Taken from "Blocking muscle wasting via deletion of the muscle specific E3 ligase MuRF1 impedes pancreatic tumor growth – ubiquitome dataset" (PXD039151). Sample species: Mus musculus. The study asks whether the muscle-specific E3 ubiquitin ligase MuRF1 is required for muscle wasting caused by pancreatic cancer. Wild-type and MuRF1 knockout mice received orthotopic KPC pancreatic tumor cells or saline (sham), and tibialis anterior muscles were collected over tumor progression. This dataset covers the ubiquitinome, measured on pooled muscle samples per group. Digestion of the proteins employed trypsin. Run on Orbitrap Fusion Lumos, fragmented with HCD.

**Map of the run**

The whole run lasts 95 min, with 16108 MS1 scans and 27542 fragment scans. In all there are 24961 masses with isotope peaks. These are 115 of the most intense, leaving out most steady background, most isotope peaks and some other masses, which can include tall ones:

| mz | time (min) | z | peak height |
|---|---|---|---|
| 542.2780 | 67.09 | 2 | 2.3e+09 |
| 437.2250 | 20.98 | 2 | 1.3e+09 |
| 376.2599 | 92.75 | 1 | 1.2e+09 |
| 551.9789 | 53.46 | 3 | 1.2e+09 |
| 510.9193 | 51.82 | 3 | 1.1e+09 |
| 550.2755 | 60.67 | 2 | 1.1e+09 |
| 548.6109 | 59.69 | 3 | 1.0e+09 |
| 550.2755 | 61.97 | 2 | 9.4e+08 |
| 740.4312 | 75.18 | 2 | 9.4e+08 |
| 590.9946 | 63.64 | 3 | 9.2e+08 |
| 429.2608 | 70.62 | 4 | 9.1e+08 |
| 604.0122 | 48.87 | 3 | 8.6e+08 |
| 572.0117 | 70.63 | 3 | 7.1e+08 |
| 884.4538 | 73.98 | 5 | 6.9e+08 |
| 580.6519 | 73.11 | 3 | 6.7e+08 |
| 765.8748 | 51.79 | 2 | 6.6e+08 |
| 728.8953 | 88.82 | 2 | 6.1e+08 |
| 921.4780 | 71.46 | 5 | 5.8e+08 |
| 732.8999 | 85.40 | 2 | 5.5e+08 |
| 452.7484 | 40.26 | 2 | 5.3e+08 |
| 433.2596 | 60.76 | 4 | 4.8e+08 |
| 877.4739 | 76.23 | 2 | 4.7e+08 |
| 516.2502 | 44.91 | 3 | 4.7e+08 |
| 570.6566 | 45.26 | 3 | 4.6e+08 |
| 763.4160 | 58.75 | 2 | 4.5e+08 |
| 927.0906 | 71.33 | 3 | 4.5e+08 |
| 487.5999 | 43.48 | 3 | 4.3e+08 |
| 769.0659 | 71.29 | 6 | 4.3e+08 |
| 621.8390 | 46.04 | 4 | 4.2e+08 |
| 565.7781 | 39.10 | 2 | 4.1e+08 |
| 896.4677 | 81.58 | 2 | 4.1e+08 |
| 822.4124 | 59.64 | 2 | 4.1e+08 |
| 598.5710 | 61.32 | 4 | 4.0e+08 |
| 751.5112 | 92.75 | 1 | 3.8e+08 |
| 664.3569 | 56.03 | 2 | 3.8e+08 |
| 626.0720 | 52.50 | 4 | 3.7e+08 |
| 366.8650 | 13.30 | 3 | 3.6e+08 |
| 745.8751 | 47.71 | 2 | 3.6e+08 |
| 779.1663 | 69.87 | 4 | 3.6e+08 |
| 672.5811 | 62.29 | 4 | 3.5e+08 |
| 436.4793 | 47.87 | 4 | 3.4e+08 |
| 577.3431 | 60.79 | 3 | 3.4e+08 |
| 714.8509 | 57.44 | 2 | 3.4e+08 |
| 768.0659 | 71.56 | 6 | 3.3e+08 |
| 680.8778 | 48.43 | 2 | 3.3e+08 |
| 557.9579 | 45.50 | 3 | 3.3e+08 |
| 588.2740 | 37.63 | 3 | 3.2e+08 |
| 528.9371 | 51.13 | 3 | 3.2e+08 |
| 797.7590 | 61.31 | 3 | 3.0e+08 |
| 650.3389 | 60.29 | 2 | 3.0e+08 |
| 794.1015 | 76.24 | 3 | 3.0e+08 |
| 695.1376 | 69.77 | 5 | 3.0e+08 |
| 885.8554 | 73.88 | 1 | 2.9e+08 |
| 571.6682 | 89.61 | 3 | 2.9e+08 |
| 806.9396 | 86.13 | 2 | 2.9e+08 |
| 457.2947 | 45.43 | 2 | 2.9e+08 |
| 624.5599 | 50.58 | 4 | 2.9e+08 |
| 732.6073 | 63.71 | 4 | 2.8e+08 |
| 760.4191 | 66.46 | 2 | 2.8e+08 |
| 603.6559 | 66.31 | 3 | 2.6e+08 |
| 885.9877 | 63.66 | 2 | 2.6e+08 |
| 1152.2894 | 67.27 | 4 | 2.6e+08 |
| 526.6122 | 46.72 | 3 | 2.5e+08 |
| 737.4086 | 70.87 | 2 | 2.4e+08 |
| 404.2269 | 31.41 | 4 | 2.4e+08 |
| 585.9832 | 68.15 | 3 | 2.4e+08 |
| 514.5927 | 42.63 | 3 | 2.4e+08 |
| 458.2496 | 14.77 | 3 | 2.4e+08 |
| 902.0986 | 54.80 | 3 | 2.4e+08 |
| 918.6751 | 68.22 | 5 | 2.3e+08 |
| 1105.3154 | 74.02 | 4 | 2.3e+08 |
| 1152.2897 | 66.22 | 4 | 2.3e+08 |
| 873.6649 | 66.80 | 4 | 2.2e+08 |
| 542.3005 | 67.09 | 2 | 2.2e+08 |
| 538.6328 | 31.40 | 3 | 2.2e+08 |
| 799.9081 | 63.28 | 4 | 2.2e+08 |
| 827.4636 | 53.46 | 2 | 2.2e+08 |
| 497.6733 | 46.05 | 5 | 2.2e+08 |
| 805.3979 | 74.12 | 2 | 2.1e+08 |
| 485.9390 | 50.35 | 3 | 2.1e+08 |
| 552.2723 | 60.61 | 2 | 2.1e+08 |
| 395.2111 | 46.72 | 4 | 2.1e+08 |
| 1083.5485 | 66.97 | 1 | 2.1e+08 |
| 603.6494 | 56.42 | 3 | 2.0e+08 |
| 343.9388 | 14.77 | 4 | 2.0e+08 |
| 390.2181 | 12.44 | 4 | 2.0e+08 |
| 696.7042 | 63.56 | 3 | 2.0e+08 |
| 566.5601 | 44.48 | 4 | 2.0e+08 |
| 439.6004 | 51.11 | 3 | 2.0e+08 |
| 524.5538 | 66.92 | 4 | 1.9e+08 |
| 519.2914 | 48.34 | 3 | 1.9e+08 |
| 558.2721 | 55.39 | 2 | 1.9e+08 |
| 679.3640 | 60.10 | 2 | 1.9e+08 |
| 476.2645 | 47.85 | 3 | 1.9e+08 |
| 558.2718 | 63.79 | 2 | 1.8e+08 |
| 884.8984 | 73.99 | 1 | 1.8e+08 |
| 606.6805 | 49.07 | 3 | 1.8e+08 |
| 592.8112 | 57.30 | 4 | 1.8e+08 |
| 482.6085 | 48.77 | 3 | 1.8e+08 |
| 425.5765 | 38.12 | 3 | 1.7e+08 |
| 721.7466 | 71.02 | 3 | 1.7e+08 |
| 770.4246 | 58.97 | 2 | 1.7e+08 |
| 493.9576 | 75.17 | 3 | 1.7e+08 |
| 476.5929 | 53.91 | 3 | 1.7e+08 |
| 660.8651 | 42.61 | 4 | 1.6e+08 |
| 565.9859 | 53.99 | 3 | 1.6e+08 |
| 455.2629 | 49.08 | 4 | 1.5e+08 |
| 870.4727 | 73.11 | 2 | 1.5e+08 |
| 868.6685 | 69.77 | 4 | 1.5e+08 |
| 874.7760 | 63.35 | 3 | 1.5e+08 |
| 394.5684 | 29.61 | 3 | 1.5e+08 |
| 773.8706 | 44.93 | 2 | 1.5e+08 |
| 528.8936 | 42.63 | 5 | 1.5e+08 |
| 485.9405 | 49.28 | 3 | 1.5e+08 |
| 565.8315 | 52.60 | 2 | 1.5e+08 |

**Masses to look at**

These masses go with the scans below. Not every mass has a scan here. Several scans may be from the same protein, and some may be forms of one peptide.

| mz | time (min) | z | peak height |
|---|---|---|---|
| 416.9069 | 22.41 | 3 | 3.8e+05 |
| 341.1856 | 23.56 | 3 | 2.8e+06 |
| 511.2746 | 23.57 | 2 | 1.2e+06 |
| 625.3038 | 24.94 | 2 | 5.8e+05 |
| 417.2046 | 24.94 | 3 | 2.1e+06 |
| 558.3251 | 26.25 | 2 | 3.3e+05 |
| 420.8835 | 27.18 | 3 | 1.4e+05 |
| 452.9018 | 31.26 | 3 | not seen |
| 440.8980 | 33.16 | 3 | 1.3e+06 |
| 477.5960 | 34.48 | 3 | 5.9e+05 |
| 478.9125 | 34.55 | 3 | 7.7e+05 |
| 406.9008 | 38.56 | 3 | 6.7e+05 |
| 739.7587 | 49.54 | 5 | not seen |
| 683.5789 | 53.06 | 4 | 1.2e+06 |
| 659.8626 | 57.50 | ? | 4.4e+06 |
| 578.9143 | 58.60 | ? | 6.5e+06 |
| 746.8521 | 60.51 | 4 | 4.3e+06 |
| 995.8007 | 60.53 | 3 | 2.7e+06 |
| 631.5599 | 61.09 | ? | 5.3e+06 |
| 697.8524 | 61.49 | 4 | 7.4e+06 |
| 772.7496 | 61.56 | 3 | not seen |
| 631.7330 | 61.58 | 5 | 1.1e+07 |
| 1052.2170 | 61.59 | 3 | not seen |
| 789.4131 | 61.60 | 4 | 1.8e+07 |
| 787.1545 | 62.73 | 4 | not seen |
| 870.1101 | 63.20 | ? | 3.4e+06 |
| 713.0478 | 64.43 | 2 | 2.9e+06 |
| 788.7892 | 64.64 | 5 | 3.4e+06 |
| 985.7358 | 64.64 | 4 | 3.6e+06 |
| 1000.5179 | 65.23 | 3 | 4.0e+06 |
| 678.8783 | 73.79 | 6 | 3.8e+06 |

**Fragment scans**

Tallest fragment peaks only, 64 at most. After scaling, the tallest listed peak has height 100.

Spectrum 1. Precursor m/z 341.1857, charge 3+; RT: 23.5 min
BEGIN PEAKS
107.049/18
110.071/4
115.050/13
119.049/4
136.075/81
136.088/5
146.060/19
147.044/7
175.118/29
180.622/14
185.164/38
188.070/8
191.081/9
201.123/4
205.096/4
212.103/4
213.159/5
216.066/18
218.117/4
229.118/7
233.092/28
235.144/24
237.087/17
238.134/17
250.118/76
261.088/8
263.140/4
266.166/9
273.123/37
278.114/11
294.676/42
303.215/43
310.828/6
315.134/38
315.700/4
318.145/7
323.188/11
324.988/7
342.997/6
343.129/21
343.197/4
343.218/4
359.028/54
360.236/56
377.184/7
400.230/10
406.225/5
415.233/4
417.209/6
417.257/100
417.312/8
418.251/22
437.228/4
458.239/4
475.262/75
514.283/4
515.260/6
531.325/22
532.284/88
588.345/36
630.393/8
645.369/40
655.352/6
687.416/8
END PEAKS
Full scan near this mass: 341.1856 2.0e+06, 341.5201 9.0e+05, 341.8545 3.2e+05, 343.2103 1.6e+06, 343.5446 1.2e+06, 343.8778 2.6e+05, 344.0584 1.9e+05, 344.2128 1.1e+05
Annotated peaks:
Y immonium: 136.075
y1: 175.118
a2: 250.118
b2-NH3: 261.088
b2: 278.114
y4++: 323.188
b3: 377.184
y2-NH3: 400.230
y2: 417.257
y3-NH3: 515.260
y3: 532.284
y4: 645.369
Possible identities:
#1 NYVIDK(+114.04)R (99%)
Source protein: Titin (Ttn, A2ASS6)

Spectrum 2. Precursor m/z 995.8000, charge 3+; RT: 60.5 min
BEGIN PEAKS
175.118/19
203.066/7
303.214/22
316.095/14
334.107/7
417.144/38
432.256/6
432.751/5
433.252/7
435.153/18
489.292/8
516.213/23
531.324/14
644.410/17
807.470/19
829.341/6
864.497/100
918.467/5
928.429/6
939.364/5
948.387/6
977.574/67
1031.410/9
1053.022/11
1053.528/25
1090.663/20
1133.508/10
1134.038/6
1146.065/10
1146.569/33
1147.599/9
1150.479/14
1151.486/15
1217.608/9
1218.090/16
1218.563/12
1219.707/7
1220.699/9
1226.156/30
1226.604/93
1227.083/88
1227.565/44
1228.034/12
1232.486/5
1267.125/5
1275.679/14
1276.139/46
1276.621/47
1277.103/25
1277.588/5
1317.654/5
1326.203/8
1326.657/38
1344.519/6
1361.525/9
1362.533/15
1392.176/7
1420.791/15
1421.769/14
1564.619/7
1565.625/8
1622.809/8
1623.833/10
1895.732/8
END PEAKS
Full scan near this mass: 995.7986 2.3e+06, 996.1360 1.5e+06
Annotated peaks: -
Possible identities: no peptide assigned

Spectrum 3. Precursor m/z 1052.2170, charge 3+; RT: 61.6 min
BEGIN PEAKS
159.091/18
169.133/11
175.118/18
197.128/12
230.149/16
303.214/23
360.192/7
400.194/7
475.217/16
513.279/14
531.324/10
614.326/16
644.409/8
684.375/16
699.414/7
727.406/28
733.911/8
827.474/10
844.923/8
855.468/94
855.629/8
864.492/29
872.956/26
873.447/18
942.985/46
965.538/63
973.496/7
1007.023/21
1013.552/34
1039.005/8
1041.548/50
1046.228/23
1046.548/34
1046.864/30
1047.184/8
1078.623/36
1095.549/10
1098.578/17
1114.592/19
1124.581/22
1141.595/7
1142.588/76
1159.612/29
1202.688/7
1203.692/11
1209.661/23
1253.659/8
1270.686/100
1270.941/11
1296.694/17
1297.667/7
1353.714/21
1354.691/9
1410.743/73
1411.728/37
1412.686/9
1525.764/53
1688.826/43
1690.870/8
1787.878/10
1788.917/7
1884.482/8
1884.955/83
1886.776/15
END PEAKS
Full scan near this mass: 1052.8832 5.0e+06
Annotated peaks:
W immonium: 159.091
internal PV-CO: 169.133
y1: 175.118
internal PV: 197.128
internal TK: 230.149
y2: 303.214
internal PVY: 360.192
b3: 400.194
internal PVYD: 475.217
b4: 513.279
y4: 531.324
b5: 614.326
y5: 644.409
b11++: 684.375
a6: 699.414
b6: 727.406
b12++: 733.911
a7: 827.474
y15++: 844.923
b7: 855.468
y7: 864.492
b14++: 872.956
y17++: 942.985
y8: 965.538
b17++: 973.496
y18++: 1007.023
a8: 1013.552
b18++: 1039.005
b8: 1041.548
parent-H2O+++: 1046.228
parent-NH3+++: 1046.548
y9: 1078.623
b19++: 1095.549
a9: 1114.592
b9-H2O: 1124.581
y20-H2O++: 1141.595
b9: 1142.588
y10: 1209.661
b10-NH3: 1253.659
b10: 1270.686
y11: 1296.694
y12: 1353.714
y13: 1410.743
y14: 1525.764
y15: 1688.826
y16: 1787.878
y17: 1884.955
Possible identities:
#1 RNEITLQWTKPVYDGGSMITGYIVEKR (99%)
Source protein: Titin (Ttn, A2ASS6)

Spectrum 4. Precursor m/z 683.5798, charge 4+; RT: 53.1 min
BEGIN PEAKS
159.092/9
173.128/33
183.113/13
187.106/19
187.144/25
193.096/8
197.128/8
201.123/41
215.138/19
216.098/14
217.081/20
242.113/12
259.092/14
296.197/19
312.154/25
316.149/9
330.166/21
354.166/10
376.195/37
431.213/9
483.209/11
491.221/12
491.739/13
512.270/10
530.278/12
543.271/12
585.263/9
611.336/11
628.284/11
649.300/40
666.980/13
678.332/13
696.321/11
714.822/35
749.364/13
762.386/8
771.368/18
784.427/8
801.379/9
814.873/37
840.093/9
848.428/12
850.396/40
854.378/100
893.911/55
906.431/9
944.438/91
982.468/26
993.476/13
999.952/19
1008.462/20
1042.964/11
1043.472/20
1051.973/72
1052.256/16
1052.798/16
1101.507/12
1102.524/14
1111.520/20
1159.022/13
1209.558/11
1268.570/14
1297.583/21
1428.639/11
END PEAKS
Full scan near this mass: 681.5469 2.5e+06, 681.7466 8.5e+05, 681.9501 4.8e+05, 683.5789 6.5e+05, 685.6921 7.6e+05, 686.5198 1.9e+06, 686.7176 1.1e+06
Annotated peaks:
W immonium: 159.092
a2: 173.128
b2-H2O: 183.113
internal VS: 187.106
internal TL-CO: 187.144
internal TL-H2O: 197.128
b2: 201.123
internal TL: 215.138
internal SQ: 216.098
internal TD: 217.081
b3-H2O: 296.197
internal LTD-H2O: 312.154
internal TDV: 316.149
internal LTD: 330.166
y4: 376.195
internal LMW: 431.213
y5: 491.221
y9++: 491.739
b5-H2O: 512.270
b5: 530.278
b6-H2O: 611.336
y6: 628.284
y11++: 649.300
y12++: 714.822
y13++: 771.368
y14++: 814.873
y15++: 850.396
y8: 854.378
y16++: 893.911
y17++: 944.438
y9: 982.468
y18-NH3++: 999.952
y18++: 1008.462
y19-H2O++: 1042.964
y19-NH3++: 1043.472
y19++: 1051.973
y20++: 1101.507
y10: 1111.520
y21++: 1159.022
y22++: 1209.558
y11: 1297.583
y12: 1428.639
Possible identities:
#1 VTLTDVSQTSASLMWEKPEHDGGSR (99%)
Source protein: Titin (Ttn, A2ASS6)

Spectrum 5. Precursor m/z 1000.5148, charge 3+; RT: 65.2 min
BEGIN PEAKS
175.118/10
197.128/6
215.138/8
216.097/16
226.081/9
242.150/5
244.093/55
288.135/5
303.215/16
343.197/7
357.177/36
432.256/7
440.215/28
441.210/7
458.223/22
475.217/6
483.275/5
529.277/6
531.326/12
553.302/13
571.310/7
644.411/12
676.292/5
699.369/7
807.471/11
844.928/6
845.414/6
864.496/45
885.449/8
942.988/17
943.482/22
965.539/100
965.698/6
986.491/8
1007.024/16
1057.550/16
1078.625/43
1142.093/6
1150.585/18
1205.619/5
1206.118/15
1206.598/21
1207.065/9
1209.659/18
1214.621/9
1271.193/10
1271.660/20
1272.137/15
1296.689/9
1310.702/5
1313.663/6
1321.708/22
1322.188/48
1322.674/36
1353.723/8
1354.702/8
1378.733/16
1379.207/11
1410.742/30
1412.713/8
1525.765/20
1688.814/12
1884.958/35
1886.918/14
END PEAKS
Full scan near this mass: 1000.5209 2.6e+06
Annotated peaks:
y1: 175.118
internal PV: 197.128
internal IT: 215.138
a2: 216.097
b2-H2O: 226.081
internal LQ: 242.150
b2: 244.093
internal WT: 288.135
y2: 303.215
internal TLQ: 343.197
b3: 357.177
y3: 432.256
b4-H2O: 440.215
b4: 458.223
internal PVYD: 475.217
y8++: 483.275
internal TLQW: 529.277
y4: 531.326
b5-H2O: 553.302
b5: 571.310
y5: 644.411
b6: 699.369
y6: 807.471
y15++: 844.928
y7: 864.496
b7: 885.449
y17++: 942.988
y17++ isotope: 943.482
y8: 965.539
b8: 986.491
y18++: 1007.024
y19++: 1057.550
y9: 1078.625
y20-NH3++: 1142.093
y20++: 1150.585
y21-H2O++: 1205.619
y21-NH3++: 1206.118
y10: 1209.659
y21++: 1214.621
y11: 1296.689
b11: 1310.702
y12: 1353.723
y13: 1410.742
b25++: 1412.713
y14: 1525.765
y15: 1688.814
y17: 1884.958
Possible identities:
#1 NEITLQWTKPVYDGGSMITGYIVEKR selected as M+1 (99%)
Source protein: Titin (Ttn, A2ASS6)

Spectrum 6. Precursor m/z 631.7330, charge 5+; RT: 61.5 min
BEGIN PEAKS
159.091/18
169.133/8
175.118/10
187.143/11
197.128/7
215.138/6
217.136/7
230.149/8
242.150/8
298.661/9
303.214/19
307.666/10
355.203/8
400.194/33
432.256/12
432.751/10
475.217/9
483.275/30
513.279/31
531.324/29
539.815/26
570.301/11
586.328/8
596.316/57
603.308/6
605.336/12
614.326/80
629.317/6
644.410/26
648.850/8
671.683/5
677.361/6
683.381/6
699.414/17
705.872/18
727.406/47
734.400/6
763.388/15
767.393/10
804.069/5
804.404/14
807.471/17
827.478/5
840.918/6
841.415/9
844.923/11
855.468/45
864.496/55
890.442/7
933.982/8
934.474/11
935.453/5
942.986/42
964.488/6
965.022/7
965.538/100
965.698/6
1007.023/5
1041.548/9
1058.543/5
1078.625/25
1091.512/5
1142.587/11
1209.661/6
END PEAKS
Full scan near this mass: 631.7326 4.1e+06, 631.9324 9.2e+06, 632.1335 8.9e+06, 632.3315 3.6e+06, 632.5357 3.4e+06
Same neutral mass as scan 3, at another charge and at about the same time. Shared peaks include that scan's y5, y7, y8, y9, y10, y15++, y17++ and y18++.
Annotated peaks:
W immonium: 159.091
internal PV-CO: 169.133
y1: 175.118
internal IT-CO: 187.143
internal PV: 197.128
internal IT: 215.138
internal TK: 230.149
internal LQ: 242.150
b5-H2O++: 298.661
y2: 303.214
b5++: 307.666
b6-H2O++: 355.203
b3: 400.194
y3: 432.256
y7++: 432.751
internal PVYD: 475.217
y8++: 483.275
b4: 513.279
y4: 531.324
y9++: 539.815
a5: 586.328
b5-H2O: 596.316
y10++: 605.336
b5: 614.326
y5: 644.410
y11++: 648.850
y18+++: 671.683
y12++: 677.361
a6: 699.414
y13++: 705.872
b6: 727.406
y14++: 763.388
y20+++: 767.393
y6: 807.471
a7: 827.478
y15++: 844.923
b7: 855.468
y7: 864.496
y17-H2O++: 933.982
y17-NH3++: 934.474
y17++: 942.986
b17-H2O++: 964.488
y8: 965.538
y18++: 1007.023
b8: 1041.548
y9: 1078.625
b9: 1142.587
y10: 1209.661
Possible identities:
#1 RNEITLQWTKPVYDGGSMITGYIVEKR (99%)
Source protein: Titin (Ttn, A2ASS6)

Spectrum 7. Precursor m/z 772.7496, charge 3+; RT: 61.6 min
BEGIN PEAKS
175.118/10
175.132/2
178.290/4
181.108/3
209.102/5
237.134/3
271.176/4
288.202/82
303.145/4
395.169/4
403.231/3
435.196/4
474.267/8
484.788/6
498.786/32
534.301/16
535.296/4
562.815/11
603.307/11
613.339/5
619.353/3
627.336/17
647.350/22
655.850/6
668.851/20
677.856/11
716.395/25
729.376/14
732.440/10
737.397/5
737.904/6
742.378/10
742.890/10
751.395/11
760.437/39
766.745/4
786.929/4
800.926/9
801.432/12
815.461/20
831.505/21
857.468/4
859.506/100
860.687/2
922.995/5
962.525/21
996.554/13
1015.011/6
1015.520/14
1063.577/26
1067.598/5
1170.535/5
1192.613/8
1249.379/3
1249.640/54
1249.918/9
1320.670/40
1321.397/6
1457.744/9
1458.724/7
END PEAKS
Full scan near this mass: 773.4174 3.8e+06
Annotated peaks:
y1: 175.118
internal HA-CO: 181.108
internal HA: 209.102
internal VH: 237.134
y2-NH3: 271.176
y2: 288.202
b2-NH3: 303.145
internal HAGE: 395.169
y3: 403.231
b3: 435.196
y4: 474.267
b8++: 498.786
b9++: 534.301
b10++: 562.815
y5: 603.307
a5: 619.353
b11++: 627.336
b5: 647.350
b12-H2O++: 668.851
b12++: 677.856
y6: 716.395
y13++: 729.376
a6: 732.440
b13-H2O++: 742.378
b13-NH3++: 742.890
b13++: 751.395
b6: 760.437
parent-H2O+++: 766.745
b14++: 800.926
b14++ isotope: 801.432
y7: 815.461
a7: 831.505
b15++: 857.468
b7: 859.506
y8: 962.525
b8: 996.554
b18++: 1015.011
b18++ isotope: 1015.520
y9: 1063.577
b9: 1067.598
y10: 1192.613
y11: 1249.640
y12: 1320.670
y13: 1457.744
Possible identities:
#1 YRDVIIVHAGETFVLEADIR (99%)
Source protein: Titin (Ttn, A2ASS6)

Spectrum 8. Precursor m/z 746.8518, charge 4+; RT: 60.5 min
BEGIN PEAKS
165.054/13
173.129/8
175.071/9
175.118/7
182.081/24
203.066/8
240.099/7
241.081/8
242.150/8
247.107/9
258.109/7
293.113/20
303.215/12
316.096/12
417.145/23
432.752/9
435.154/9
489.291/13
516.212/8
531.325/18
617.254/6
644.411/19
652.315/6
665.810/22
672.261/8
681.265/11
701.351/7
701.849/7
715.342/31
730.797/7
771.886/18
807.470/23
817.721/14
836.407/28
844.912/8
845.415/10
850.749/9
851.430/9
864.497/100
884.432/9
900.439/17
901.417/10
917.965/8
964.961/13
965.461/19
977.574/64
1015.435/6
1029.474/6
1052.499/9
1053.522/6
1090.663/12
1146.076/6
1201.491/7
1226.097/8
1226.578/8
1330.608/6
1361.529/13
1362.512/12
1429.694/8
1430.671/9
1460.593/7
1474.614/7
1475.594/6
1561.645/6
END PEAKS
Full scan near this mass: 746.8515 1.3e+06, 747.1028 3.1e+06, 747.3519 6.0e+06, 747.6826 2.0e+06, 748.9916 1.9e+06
Annotated peaks:
a2: 175.071
y1: 175.118
b2: 203.066
y2: 303.215
b3-H2O: 316.096
b4-H2O: 417.145
y7++: 432.752
b4: 435.154
y8++: 489.291
b5-H2O: 516.212
y4: 531.325
y5: 644.411
y6: 807.470
y21+++: 817.721
y22+++: 850.749
y7: 864.497
y23+++: 884.432
y17++: 917.965
y8: 977.574
y9: 1090.663
y20++: 1146.076
y21++: 1226.097
Possible identities:
#1 DSMTVC(+57.02)WNRPDSDGGSEIIGYIVEKR (99%)
Source protein: Titin (Ttn, A2ASS6)

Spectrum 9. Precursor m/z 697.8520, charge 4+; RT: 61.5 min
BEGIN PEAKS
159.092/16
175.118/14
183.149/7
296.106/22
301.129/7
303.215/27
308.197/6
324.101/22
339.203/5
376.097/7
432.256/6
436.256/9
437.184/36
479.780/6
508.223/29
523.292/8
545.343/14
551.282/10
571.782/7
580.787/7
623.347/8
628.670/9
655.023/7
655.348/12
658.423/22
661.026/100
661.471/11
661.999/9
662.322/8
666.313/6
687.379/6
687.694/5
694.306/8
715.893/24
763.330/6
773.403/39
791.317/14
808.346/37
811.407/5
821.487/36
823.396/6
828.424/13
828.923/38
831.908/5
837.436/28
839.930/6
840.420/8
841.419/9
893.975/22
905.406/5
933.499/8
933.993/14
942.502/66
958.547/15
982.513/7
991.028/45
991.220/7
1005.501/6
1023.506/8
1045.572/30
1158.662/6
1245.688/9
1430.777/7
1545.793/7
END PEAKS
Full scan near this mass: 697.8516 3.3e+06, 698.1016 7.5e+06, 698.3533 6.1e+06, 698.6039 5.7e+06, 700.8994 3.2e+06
Annotated peaks:
W immonium: 159.092
y1: 175.118
a2: 296.106
internal WN: 301.129
y2: 303.215
internal PPL: 308.197
b2: 324.101
internal PLQ: 339.203
y3: 432.256
internal PPLQ: 436.256
b3: 437.184
y7++: 479.780
b4: 508.223
y8++: 523.292
y4: 545.343
internal PPLQD: 551.282
y10++: 623.347
y17+++: 628.670
y5: 658.423
y18+++: 661.026
y12++: 687.379
b5: 694.306
y13++: 715.893
y14++: 773.403
b6-NH3: 791.317
b6: 808.346
y6: 821.487
y15-H2O++: 828.424
y15-NH3++: 828.923
y15++: 837.436
y16++: 893.975
b7: 905.406
y17-H2O++: 933.499
y17-NH3++: 933.993
y17++: 942.502
y7: 958.547
y18-NH3++: 982.513
y18++: 991.028
y8: 1045.572
y9: 1158.662
y10: 1245.688
y13: 1430.777
y14: 1545.793
Possible identities:
#1 C(+57.02)YLAWNPPLQDGGASISHYIIEKR (99%)
Source protein: Titin (Ttn, A2ASS6)

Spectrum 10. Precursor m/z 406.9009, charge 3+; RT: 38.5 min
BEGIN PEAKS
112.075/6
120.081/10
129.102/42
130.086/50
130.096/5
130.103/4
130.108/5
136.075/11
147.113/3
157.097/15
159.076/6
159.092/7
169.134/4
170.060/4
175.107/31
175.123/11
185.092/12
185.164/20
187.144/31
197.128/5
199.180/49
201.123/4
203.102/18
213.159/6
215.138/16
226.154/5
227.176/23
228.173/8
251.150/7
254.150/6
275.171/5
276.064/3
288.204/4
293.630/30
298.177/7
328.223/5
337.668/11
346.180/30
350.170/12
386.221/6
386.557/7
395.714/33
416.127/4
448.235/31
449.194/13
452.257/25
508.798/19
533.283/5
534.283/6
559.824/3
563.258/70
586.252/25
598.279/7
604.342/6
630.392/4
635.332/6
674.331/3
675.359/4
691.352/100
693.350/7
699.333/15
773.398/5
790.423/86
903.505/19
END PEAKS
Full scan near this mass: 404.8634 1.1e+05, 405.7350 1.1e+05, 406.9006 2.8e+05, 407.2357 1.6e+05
Annotated peaks:
a2: 175.107
b2-H2O: 185.092
internal IV-CO: 185.164
internal TL-CO: 187.144
internal TL-H2O: 197.128
internal LI-CO: 199.180
b2: 203.102
internal IV: 213.159
internal TL: 215.138
internal LI: 227.176
internal DC(+57.02): 276.064
y2: 288.204
b3-H2O: 298.177
internal TLI: 328.223
y5-NH3++: 337.668
y5++: 346.180
y6++: 395.714
y3: 448.235
y7++: 452.257
y8++: 508.798
y4: 563.258
y5-NH3: 674.331
y5: 691.352
y6-NH3: 773.398
y6: 790.423
y7: 903.505
Possible identities:
#1 TTLIVKDC(+57.02)IR (99%)
Source protein: Titin (Ttn, A2ASS6)

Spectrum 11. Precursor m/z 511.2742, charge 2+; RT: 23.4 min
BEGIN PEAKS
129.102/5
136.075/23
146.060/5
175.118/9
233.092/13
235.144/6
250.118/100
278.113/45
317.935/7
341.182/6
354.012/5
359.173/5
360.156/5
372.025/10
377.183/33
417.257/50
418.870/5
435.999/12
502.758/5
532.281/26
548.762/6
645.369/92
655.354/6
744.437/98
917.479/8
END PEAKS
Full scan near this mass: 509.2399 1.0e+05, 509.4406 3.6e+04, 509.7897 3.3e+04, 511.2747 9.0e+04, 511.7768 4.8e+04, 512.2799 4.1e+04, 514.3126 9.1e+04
Same neutral mass as scan 1, at another charge and at about the same time. The peaks in common include that scan's b2, b3, y1, y2, y3 and y4.
Annotated peaks:
Y immonium: 136.075
y1: 175.118
a2: 250.118
b2: 278.113
b3-H2O: 359.173
b3-NH3: 360.156
b3: 377.183
y2: 417.257
parent-NH3++: 502.758
y3: 532.281
y4: 645.369
y5: 744.437
Possible identities:
#1 NYVIDK(+114.04)R (99%)
Source protein: Titin (Ttn, A2ASS6)

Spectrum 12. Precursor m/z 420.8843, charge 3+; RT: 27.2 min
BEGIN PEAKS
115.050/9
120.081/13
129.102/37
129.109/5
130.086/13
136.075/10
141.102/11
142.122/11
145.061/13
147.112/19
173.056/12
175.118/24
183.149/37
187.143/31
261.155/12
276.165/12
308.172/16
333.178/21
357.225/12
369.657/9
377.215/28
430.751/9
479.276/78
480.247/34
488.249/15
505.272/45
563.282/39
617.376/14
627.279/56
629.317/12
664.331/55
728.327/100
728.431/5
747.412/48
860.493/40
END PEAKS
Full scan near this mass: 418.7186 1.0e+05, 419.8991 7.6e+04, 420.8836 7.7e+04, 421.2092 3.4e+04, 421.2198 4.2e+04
Annotated peaks:
a2: 145.061
b2: 173.056
y1: 175.118
y2: 276.165
y3: 377.215
y6++: 430.751
y7++: 479.276
y4-NH3: 488.249
y4: 505.272
y5: 747.412
y6: 860.493
Possible identities:
#1 DGMPLK(+114.04)QTTR (99%)
Source protein: Titin (Ttn, A2ASS6)

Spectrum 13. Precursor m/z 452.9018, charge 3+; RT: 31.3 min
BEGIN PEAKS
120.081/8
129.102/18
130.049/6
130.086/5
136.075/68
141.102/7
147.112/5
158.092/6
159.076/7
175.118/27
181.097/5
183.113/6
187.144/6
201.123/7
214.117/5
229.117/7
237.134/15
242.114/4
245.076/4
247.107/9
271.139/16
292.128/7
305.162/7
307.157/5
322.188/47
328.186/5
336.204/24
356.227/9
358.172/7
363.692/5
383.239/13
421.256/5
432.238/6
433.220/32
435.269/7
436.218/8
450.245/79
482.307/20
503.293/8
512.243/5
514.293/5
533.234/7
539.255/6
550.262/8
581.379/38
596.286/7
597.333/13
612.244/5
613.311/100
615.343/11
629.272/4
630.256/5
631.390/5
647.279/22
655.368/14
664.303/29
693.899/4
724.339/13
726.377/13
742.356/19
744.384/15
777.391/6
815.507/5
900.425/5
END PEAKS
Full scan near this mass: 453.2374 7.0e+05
Annotated peaks:
F immonium: 120.081
Y immonium: 136.075
y1-NH3: 158.092
internal TG: 159.076
y1: 175.118
internal YQ: 292.128
y2-NH3: 305.162
y4++: 307.157
y2: 322.188
b2: 356.227
b6-H2O++: 363.692
y3-H2O: 432.238
y3-NH3: 433.220
y3: 450.245
b4: 514.293
y4-NH3: 596.286
b5-H2O: 597.333
y4: 613.311
b5: 615.343
y5-H2O: 724.339
b6-H2O: 726.377
y5: 742.356
b6: 744.384
y7: 900.425
Possible identities:
#1 LK(+114.04)TGTEYQFR (99%)
Source protein: Titin (Ttn, A2ASS6)

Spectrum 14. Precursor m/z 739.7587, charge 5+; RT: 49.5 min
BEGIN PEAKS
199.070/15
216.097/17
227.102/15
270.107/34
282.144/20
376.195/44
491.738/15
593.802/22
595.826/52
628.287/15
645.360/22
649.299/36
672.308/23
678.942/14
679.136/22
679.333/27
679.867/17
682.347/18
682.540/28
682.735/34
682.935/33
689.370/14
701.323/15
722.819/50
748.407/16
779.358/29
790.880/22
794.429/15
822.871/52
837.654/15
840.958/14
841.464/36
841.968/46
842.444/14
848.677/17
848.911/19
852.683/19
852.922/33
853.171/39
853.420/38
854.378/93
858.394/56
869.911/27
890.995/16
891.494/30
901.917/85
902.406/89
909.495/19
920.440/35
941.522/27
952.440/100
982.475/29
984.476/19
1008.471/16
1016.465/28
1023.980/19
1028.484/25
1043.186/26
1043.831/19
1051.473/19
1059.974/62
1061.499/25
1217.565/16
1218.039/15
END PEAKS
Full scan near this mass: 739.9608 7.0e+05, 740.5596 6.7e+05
Relative to scan 4, the neutral mass is about 963.47 Da heavier. The peaks in common include scan 4's y4, y6, y8, y9, y9++ and y11++.
Annotated peaks:
b3-H2O: 270.107
internal PPS: 282.144
y4: 376.195
y9++: 491.738
y6: 628.287
y11++: 649.299
y12++: 722.819
y13++: 779.358
y14-CH4SO++: 790.880
y14++: 822.871
y8: 854.378
y15++: 858.394
y16-CH4SO++: 869.911
y16++: 901.917
y17-CH4SO++: 920.440
y17++: 952.440
y9: 982.475
y18++: 1016.465
y19-NH3++: 1051.473
y19++: 1059.974
y22++: 1217.565
Possible identities:
#1 ASEPPSPPGKVTLTDVSQTSASLM(+15.99)WEKPEHDGGSR (90%)
Source protein: Titin (Ttn, A2ASS6)

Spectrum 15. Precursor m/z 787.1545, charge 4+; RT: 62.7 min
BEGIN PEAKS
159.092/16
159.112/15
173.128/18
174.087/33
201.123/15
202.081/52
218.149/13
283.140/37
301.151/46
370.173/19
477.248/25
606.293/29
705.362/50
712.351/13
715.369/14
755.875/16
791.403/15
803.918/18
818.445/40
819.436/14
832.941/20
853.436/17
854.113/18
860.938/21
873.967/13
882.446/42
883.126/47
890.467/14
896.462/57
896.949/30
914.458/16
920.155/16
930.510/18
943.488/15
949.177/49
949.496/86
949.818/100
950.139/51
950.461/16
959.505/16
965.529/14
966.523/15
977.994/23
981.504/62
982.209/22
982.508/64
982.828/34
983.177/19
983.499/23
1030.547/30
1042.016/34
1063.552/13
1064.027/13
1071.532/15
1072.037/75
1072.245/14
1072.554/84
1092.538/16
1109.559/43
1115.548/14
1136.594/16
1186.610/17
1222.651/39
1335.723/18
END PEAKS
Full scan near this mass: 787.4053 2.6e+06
Annotated peaks:
W immonium: 159.092
a2: 174.087
y2-NH3: 201.123
b2: 202.081
y2: 218.149
b3-H2O: 283.140
b3: 301.151
b4-H2O: 370.173
y4: 477.248
y5: 606.293
y6: 705.362
y21+++: 791.403
y7: 818.445
y15++: 832.941
y22+++: 853.436
y23+++: 882.446
y16++: 890.467
b17-H2O++: 896.949
y24+++: 920.155
y8: 981.504
y8 isotope: 982.508
y19-NH3++: 1063.552
y19++: 1072.037
y9-NH3: 1092.538
y9: 1109.559
y21++: 1186.610
y10: 1222.651
y11: 1335.723
Possible identities:
#1 NSVSLSWTKPEHDGGSKIIQYIVEMQAK (99%)
Source protein: Titin (Ttn, A2ASS6)

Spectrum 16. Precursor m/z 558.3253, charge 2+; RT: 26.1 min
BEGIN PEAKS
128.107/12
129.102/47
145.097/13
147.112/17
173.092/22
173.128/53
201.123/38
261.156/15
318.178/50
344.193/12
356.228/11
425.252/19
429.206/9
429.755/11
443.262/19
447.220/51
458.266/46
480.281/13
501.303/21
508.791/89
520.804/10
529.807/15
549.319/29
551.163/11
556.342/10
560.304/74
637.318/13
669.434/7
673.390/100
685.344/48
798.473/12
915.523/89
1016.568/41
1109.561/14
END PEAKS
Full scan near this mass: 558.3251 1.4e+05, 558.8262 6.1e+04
Annotated peaks:
y1-H2O: 129.102
y1: 147.112
a2: 173.128
b2: 201.123
y2: 261.156
y3: 318.178
internal TK(+114.04): 344.193
internal K(+114.04)L: 356.228
b3-H2O: 425.252
y4-H2O: 429.206
b3: 443.262
y4: 447.220
y7++: 458.266
y8++: 508.791
parent-H2O++: 549.319
b4: 556.342
y5: 560.304
b5: 669.434
y6: 673.390
b6: 798.473
y7: 915.523
y8: 1016.568
Possible identities:
#1 VTK(+114.04)LLEGNK (99%)
Source protein: Titin (Ttn, A2ASS6)

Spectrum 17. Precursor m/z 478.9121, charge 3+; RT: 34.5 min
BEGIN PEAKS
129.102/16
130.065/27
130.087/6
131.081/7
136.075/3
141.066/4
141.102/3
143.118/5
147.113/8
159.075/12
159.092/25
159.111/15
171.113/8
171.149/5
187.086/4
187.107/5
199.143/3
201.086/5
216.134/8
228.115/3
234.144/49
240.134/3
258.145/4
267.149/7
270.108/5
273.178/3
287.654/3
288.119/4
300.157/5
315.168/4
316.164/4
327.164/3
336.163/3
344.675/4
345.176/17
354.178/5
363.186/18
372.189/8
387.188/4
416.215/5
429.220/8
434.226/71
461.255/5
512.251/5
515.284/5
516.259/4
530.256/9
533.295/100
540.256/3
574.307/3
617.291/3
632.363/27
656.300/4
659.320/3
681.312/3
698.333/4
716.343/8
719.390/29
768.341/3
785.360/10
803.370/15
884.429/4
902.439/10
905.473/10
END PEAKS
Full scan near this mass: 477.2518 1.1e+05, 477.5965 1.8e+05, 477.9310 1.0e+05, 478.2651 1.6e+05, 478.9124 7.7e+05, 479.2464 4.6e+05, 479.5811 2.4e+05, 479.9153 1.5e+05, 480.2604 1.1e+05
Annotated peaks:
y1-H2O: 129.102
y1-NH3: 130.087
a2: 131.081
b2-H2O: 141.066
internal VA-CO: 143.118
y1: 147.113
b2: 159.075
W immonium: 159.092
internal SV-CO: 159.111
internal VA: 171.113
internal VV-CO: 171.149
internal SV: 187.107
internal VV: 199.143
internal AE: 201.086
y2-H2O: 216.134
y2: 234.144
y5-H2O++: 258.145
y5++: 267.149
b3-H2O: 270.108
b3: 288.119
internal VAE: 300.157
y3-H2O: 345.176
internal EK(+114.04)-H2O: 354.178
y3: 363.186
internal EK(+114.04): 372.189
internal VAES: 387.188
y4-H2O: 416.215
internal K(+114.04)W: 429.220
y4: 434.226
b4-H2O: 512.251
y5-H2O: 515.284
y5-NH3: 516.259
b4: 530.256
y5: 533.295
y9++: 574.307
y6: 632.363
b5-H2O: 698.333
b5: 716.343
y7: 719.390
b6-H2O: 785.360
b6: 803.370
b7-H2O: 884.429
b7: 902.439
y8: 905.473
Possible identities:
#1 GTEK(+114.04)WSVVAESK (99%)
Source protein: Titin (Ttn, A2ASS6)

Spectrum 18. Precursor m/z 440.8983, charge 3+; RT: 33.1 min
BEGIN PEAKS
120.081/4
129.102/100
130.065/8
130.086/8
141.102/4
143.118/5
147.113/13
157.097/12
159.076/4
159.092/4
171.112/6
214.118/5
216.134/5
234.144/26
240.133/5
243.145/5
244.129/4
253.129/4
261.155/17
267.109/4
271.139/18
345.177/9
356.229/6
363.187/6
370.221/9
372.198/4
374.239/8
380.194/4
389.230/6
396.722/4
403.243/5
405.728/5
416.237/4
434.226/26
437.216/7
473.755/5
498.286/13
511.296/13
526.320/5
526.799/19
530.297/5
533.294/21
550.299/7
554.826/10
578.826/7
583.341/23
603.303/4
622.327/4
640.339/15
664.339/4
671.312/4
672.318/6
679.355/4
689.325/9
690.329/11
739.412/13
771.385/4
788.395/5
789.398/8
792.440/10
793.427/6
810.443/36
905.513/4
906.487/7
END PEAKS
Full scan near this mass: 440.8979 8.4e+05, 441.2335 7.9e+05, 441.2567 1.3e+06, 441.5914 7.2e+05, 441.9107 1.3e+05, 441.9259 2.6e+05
Compared with scan 17, the neutral mass is about 114.04 Da lighter. Shared peaks include that scan's b2, y1, y2, y3, y4 and y5. Shifted by that mass: scan 17's b6 to 689.325, b7 to 788.395.
Annotated peaks:
y1-H2O: 129.102
y1-NH3: 130.086
y1: 147.113
b2: 159.076
W immonium: 159.092
y2-H2O: 216.134
y2: 234.144
y3-H2O: 345.177
y3: 363.187
y4: 434.226
y5: 533.294
b6-H2O: 671.312
b6: 689.325
b7: 788.395
Possible identities:
#1 GTEKWSVVAESK (99%)
Source protein: Titin (Ttn, A2ASS6)

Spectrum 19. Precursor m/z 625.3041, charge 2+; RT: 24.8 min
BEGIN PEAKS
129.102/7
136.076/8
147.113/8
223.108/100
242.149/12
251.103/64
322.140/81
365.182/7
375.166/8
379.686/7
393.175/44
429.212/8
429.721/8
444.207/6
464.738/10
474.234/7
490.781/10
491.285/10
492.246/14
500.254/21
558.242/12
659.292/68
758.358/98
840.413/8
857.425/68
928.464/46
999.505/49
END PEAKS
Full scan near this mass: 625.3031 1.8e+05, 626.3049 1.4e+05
Annotated peaks:
y1-H2O: 129.102
Y immonium: 136.076
y1: 147.113
a2: 223.108
internal AAV: 242.149
b2: 251.103
b3: 322.140
a4: 365.182
b4-H2O: 375.166
y6++: 379.686
b4: 393.175
y7++: 429.212
y3: 444.207
y8++: 464.738
b5-H2O: 474.234
b5: 492.246
y9++: 500.254
y4: 558.242
y5: 659.292
y6: 758.358
y7-NH3: 840.413
y7: 857.425
y8: 928.464
y9: 999.505
Possible identities:
#1 SYAAVVTNC(+57.02)HK (99%)
Source protein: Titin (Ttn, A2ASS6)

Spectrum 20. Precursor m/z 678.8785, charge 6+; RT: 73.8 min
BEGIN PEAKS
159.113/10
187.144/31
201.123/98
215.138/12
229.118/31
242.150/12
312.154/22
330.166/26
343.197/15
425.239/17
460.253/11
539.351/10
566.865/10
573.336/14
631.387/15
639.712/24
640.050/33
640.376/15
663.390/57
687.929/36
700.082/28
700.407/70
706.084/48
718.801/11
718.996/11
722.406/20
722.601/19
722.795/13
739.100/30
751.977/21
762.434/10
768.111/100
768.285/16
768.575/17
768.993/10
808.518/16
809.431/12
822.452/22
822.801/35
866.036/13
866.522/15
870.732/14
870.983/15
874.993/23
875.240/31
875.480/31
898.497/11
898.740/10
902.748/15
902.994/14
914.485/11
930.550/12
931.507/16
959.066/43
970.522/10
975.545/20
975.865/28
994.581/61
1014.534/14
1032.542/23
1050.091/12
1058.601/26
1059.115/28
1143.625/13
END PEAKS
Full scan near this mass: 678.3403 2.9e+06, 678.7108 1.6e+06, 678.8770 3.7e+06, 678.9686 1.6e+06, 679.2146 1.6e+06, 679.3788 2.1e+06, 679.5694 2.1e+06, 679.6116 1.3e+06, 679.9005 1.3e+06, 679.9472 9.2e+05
Annotated peaks:
internal LT-CO: 187.144
a2: 201.123
internal LT: 215.138
b2: 229.118
internal IQ: 242.150
b3-H2O: 312.154
b3: 330.166
internal TIQ: 343.197
b4-H2O: 425.239
internal PSFK: 460.253
y14+++: 539.351
y10++: 566.865
internal PSFKL: 573.336
y11++: 631.387
y17+++: 639.712
y17+++ isotope: 640.050
y18+++: 663.390
y12++: 687.929
y19+++: 706.084
y20+++: 739.100
y13++: 751.977
y21+++: 768.111
y14++: 808.518
y22+++: 822.452
y15++: 866.036
y16++: 930.550
y17++: 959.066
y26+++: 975.545
y18++: 994.581
y19-NH3++: 1050.091
y19++: 1058.601
b10: 1143.625
Possible identities:
#1 DLTIQPSFKLPFNTYSVQAGEDLKIEIPVIGRPRPK selected as M+1 (85%)
Source protein: Titin (Ttn, A2ASS6)

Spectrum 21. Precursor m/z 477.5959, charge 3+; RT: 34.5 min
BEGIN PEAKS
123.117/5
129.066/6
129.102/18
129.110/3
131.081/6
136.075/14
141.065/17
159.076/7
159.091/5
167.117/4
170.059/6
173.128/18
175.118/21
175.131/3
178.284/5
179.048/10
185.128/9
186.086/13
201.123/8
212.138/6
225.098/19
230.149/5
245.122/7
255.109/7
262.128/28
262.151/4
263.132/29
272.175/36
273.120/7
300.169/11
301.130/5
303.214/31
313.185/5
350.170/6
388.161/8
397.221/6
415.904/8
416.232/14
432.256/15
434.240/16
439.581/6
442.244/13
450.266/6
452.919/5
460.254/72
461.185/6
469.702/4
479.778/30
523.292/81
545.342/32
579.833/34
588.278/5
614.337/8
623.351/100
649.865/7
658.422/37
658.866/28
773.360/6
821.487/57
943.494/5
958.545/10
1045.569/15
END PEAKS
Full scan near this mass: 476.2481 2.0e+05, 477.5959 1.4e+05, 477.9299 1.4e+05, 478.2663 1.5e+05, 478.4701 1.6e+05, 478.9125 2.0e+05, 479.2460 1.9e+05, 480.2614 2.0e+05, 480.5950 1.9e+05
Relative to scan 9, the neutral mass is about 1357.61 Da lighter. Shared peaks include that scan's y4, y5, y6, y7, y7++, y8, y8++ and y10++.
Annotated peaks:
internal GA: 129.066
internal AS-CO: 131.081
Y immonium: 136.075
internal AS-H2O: 141.065
internal AS: 159.076
internal SI-CO: 173.128
y1: 175.118
b3: 186.086
internal SI: 201.123
internal SH: 225.098
a4: 245.122
b4-H2O: 255.109
b4: 273.120
internal HY: 301.130
y2: 303.214
internal SHY: 388.161
y10+++: 415.904
y3: 432.256
y11+++: 439.581
y7++: 479.778
y8++: 523.292
y4: 545.342
y9++: 579.833
y10-H2O++: 614.337
y10++: 623.351
y11-H2O++: 649.865
y5: 658.422
y11++: 658.866
b8: 773.360
y6: 821.487
y7: 958.545
y8: 1045.569
Possible identities:
#1 GGASISHYIIEKR (99%)
Source protein: Titin (Ttn, A2ASS6)

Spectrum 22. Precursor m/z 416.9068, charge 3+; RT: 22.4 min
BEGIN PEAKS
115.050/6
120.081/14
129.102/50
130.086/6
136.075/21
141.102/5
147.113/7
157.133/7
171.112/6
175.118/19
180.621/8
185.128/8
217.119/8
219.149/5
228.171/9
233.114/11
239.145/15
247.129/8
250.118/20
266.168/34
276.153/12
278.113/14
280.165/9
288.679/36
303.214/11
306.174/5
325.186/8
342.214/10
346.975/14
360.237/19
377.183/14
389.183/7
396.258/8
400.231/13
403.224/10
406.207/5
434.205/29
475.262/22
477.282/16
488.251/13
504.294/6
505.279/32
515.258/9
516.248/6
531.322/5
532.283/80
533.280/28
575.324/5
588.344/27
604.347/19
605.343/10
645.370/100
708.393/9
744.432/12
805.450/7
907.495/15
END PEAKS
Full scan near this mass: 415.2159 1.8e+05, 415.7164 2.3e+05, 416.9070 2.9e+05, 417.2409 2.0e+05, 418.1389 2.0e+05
Compared with scan 1, the neutral mass is about 227.16 Da heavier. Recurring here: that scan's y1, y3 and y4. Moved by the same mass: scan 1's b2 to 505.279 (b4 here), b3 to 604.347 (b5 here).
Annotated peaks:
Y immonium: 136.075
y1: 175.118
b2: 228.171
b3-NH3: 325.186
b3: 342.214
internal NYV: 377.183
y2-NH3: 400.231
internal KNY: 406.207
a4: 477.282
b4-NH3: 488.251
b4: 505.279
y3-NH3: 515.258
y3: 532.283
y8++: 575.324
b5: 604.347
y4: 645.370
y5: 744.432
y6: 907.495
Possible identities:
#1 VKNYVIDK(+114.04)R (99%)
Source protein: Titin (Ttn, A2ASS6)

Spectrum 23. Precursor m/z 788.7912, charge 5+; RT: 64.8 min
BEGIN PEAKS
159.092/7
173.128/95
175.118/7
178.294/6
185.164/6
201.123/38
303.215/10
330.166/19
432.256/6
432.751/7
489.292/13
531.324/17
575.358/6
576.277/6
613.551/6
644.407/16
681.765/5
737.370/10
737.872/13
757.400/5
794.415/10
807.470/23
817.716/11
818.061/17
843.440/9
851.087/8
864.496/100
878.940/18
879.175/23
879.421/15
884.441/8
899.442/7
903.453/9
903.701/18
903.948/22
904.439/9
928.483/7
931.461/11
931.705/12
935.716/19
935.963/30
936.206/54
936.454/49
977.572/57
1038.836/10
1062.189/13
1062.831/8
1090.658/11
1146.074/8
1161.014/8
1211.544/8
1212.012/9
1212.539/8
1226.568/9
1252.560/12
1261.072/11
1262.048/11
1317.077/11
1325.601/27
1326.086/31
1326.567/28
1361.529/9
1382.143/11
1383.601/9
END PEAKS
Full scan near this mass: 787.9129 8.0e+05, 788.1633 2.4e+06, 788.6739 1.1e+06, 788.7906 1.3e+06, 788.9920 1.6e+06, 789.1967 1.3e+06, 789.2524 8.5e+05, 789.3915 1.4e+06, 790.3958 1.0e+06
Against scan 8, the neutral mass is about 955.54 Da heavier. The peaks in common include scan 8's y6, y7, y7++, y8, y8++, y9, y20++ and y23+++.
Annotated peaks:
W immonium: 159.092
a2: 173.128
y1: 175.118
b2: 201.123
y2: 303.215
b3: 330.166
y3: 432.256
y7++: 432.751
y8++: 489.292
y4: 531.324
y5: 644.407
b7: 757.400
y6: 807.470
y7: 864.496
y23+++: 884.441
y8: 977.572
y9: 1090.658
y20++: 1146.074
Possible identities:
#1 SLEVTNIAKDSMTVC(+57.02)WNRPDSDGGSEIIGYIVEKR (90%)
Source protein: Titin (Ttn, A2ASS6)

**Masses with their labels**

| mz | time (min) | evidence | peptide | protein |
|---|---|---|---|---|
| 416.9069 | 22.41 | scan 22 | VKNYVIDK(+114.04)R | Ttn |
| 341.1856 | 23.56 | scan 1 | NYVIDK(+114.04)R | Ttn |
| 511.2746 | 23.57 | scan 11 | NYVIDK(+114.04)R | Ttn |
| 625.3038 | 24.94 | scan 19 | SYAAVVTNC(+57.02)HK | Ttn |
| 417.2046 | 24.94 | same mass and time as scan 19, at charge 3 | SYAAVVTNC(+57.02)HK | Ttn |
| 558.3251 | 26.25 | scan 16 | VTK(+114.04)LLEGNK | Ttn |
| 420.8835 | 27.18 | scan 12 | DGMPLK(+114.04)QTTR | Ttn |
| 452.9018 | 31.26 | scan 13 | LK(+114.04)TGTEYQFR | Ttn |
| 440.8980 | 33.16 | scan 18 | GTEKWSVVAESK | Ttn |
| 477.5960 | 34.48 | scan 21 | GGASISHYIIEKR | Ttn |
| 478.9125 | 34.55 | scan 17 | GTEK(+114.04)WSVVAESK | Ttn |
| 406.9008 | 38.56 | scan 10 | TTLIVKDC(+57.02)IR | Ttn |
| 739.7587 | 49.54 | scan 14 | ASEPPSPPGKVTLTDVSQTSASLM(+15.99)WEKPEHDGGSR | Ttn |
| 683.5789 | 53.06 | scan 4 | VTLTDVSQTSASLMWEKPEHDGGSR | Ttn |
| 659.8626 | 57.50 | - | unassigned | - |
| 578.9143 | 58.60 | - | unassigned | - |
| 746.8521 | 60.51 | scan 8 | DSMTVC(+57.02)WNRPDSDGGSEIIGYIVEKR | Ttn |
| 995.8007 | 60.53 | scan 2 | unassigned | - |
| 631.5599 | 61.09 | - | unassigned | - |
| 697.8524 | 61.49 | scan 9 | C(+57.02)YLAWNPPLQDGGASISHYIIEKR | Ttn |
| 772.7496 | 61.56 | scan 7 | YRDVIIVHAGETFVLEADIR | Ttn |
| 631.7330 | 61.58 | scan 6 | RNEITLQWTKPVYDGGSMITGYIVEKR | Ttn |
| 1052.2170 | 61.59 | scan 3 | RNEITLQWTKPVYDGGSMITGYIVEKR | Ttn |
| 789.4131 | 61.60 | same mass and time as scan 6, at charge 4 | RNEITLQWTKPVYDGGSMITGYIVEKR | Ttn |
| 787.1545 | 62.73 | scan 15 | NSVSLSWTKPEHDGGSKIIQYIVEMQAK | Ttn |
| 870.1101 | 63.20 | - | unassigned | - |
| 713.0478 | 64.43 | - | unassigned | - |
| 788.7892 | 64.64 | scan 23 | SLEVTNIAKDSMTVC(+57.02)WNRPDSDGGSEIIGYIVEKR | Ttn |
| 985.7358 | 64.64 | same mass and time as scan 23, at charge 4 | SLEVTNIAKDSMTVC(+57.02)WNRPDSDGGSEIIGYIVEKR | Ttn |
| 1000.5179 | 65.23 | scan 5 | NEITLQWTKPVYDGGSMITGYIVEKR selected as M+1 | Ttn |
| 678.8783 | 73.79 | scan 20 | DLTIQPSFKLPFNTYSVQAGEDLKIEIPVIGRPRPK selected as M+1 | Ttn |

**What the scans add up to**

- Scans 1, 3, 4, 5, 6, 7, 8, 9, 10, 11, 12, 13, 14, 15, 16, 17, 18, 19, 20, 21, 22 and 23: 19 peptides of Titin (Ttn, A2ASS6). These scans cover residues 24868-24878, 24934-24961, 25055-25064, 25176-25185, 25323-25349, 25569-25577, 25613-25647, 25936-25944, 25998-26032, 26044-26055, 26096-26131, 26502-26521, 26553-26562 and 26608-26631 of its 35213 residues.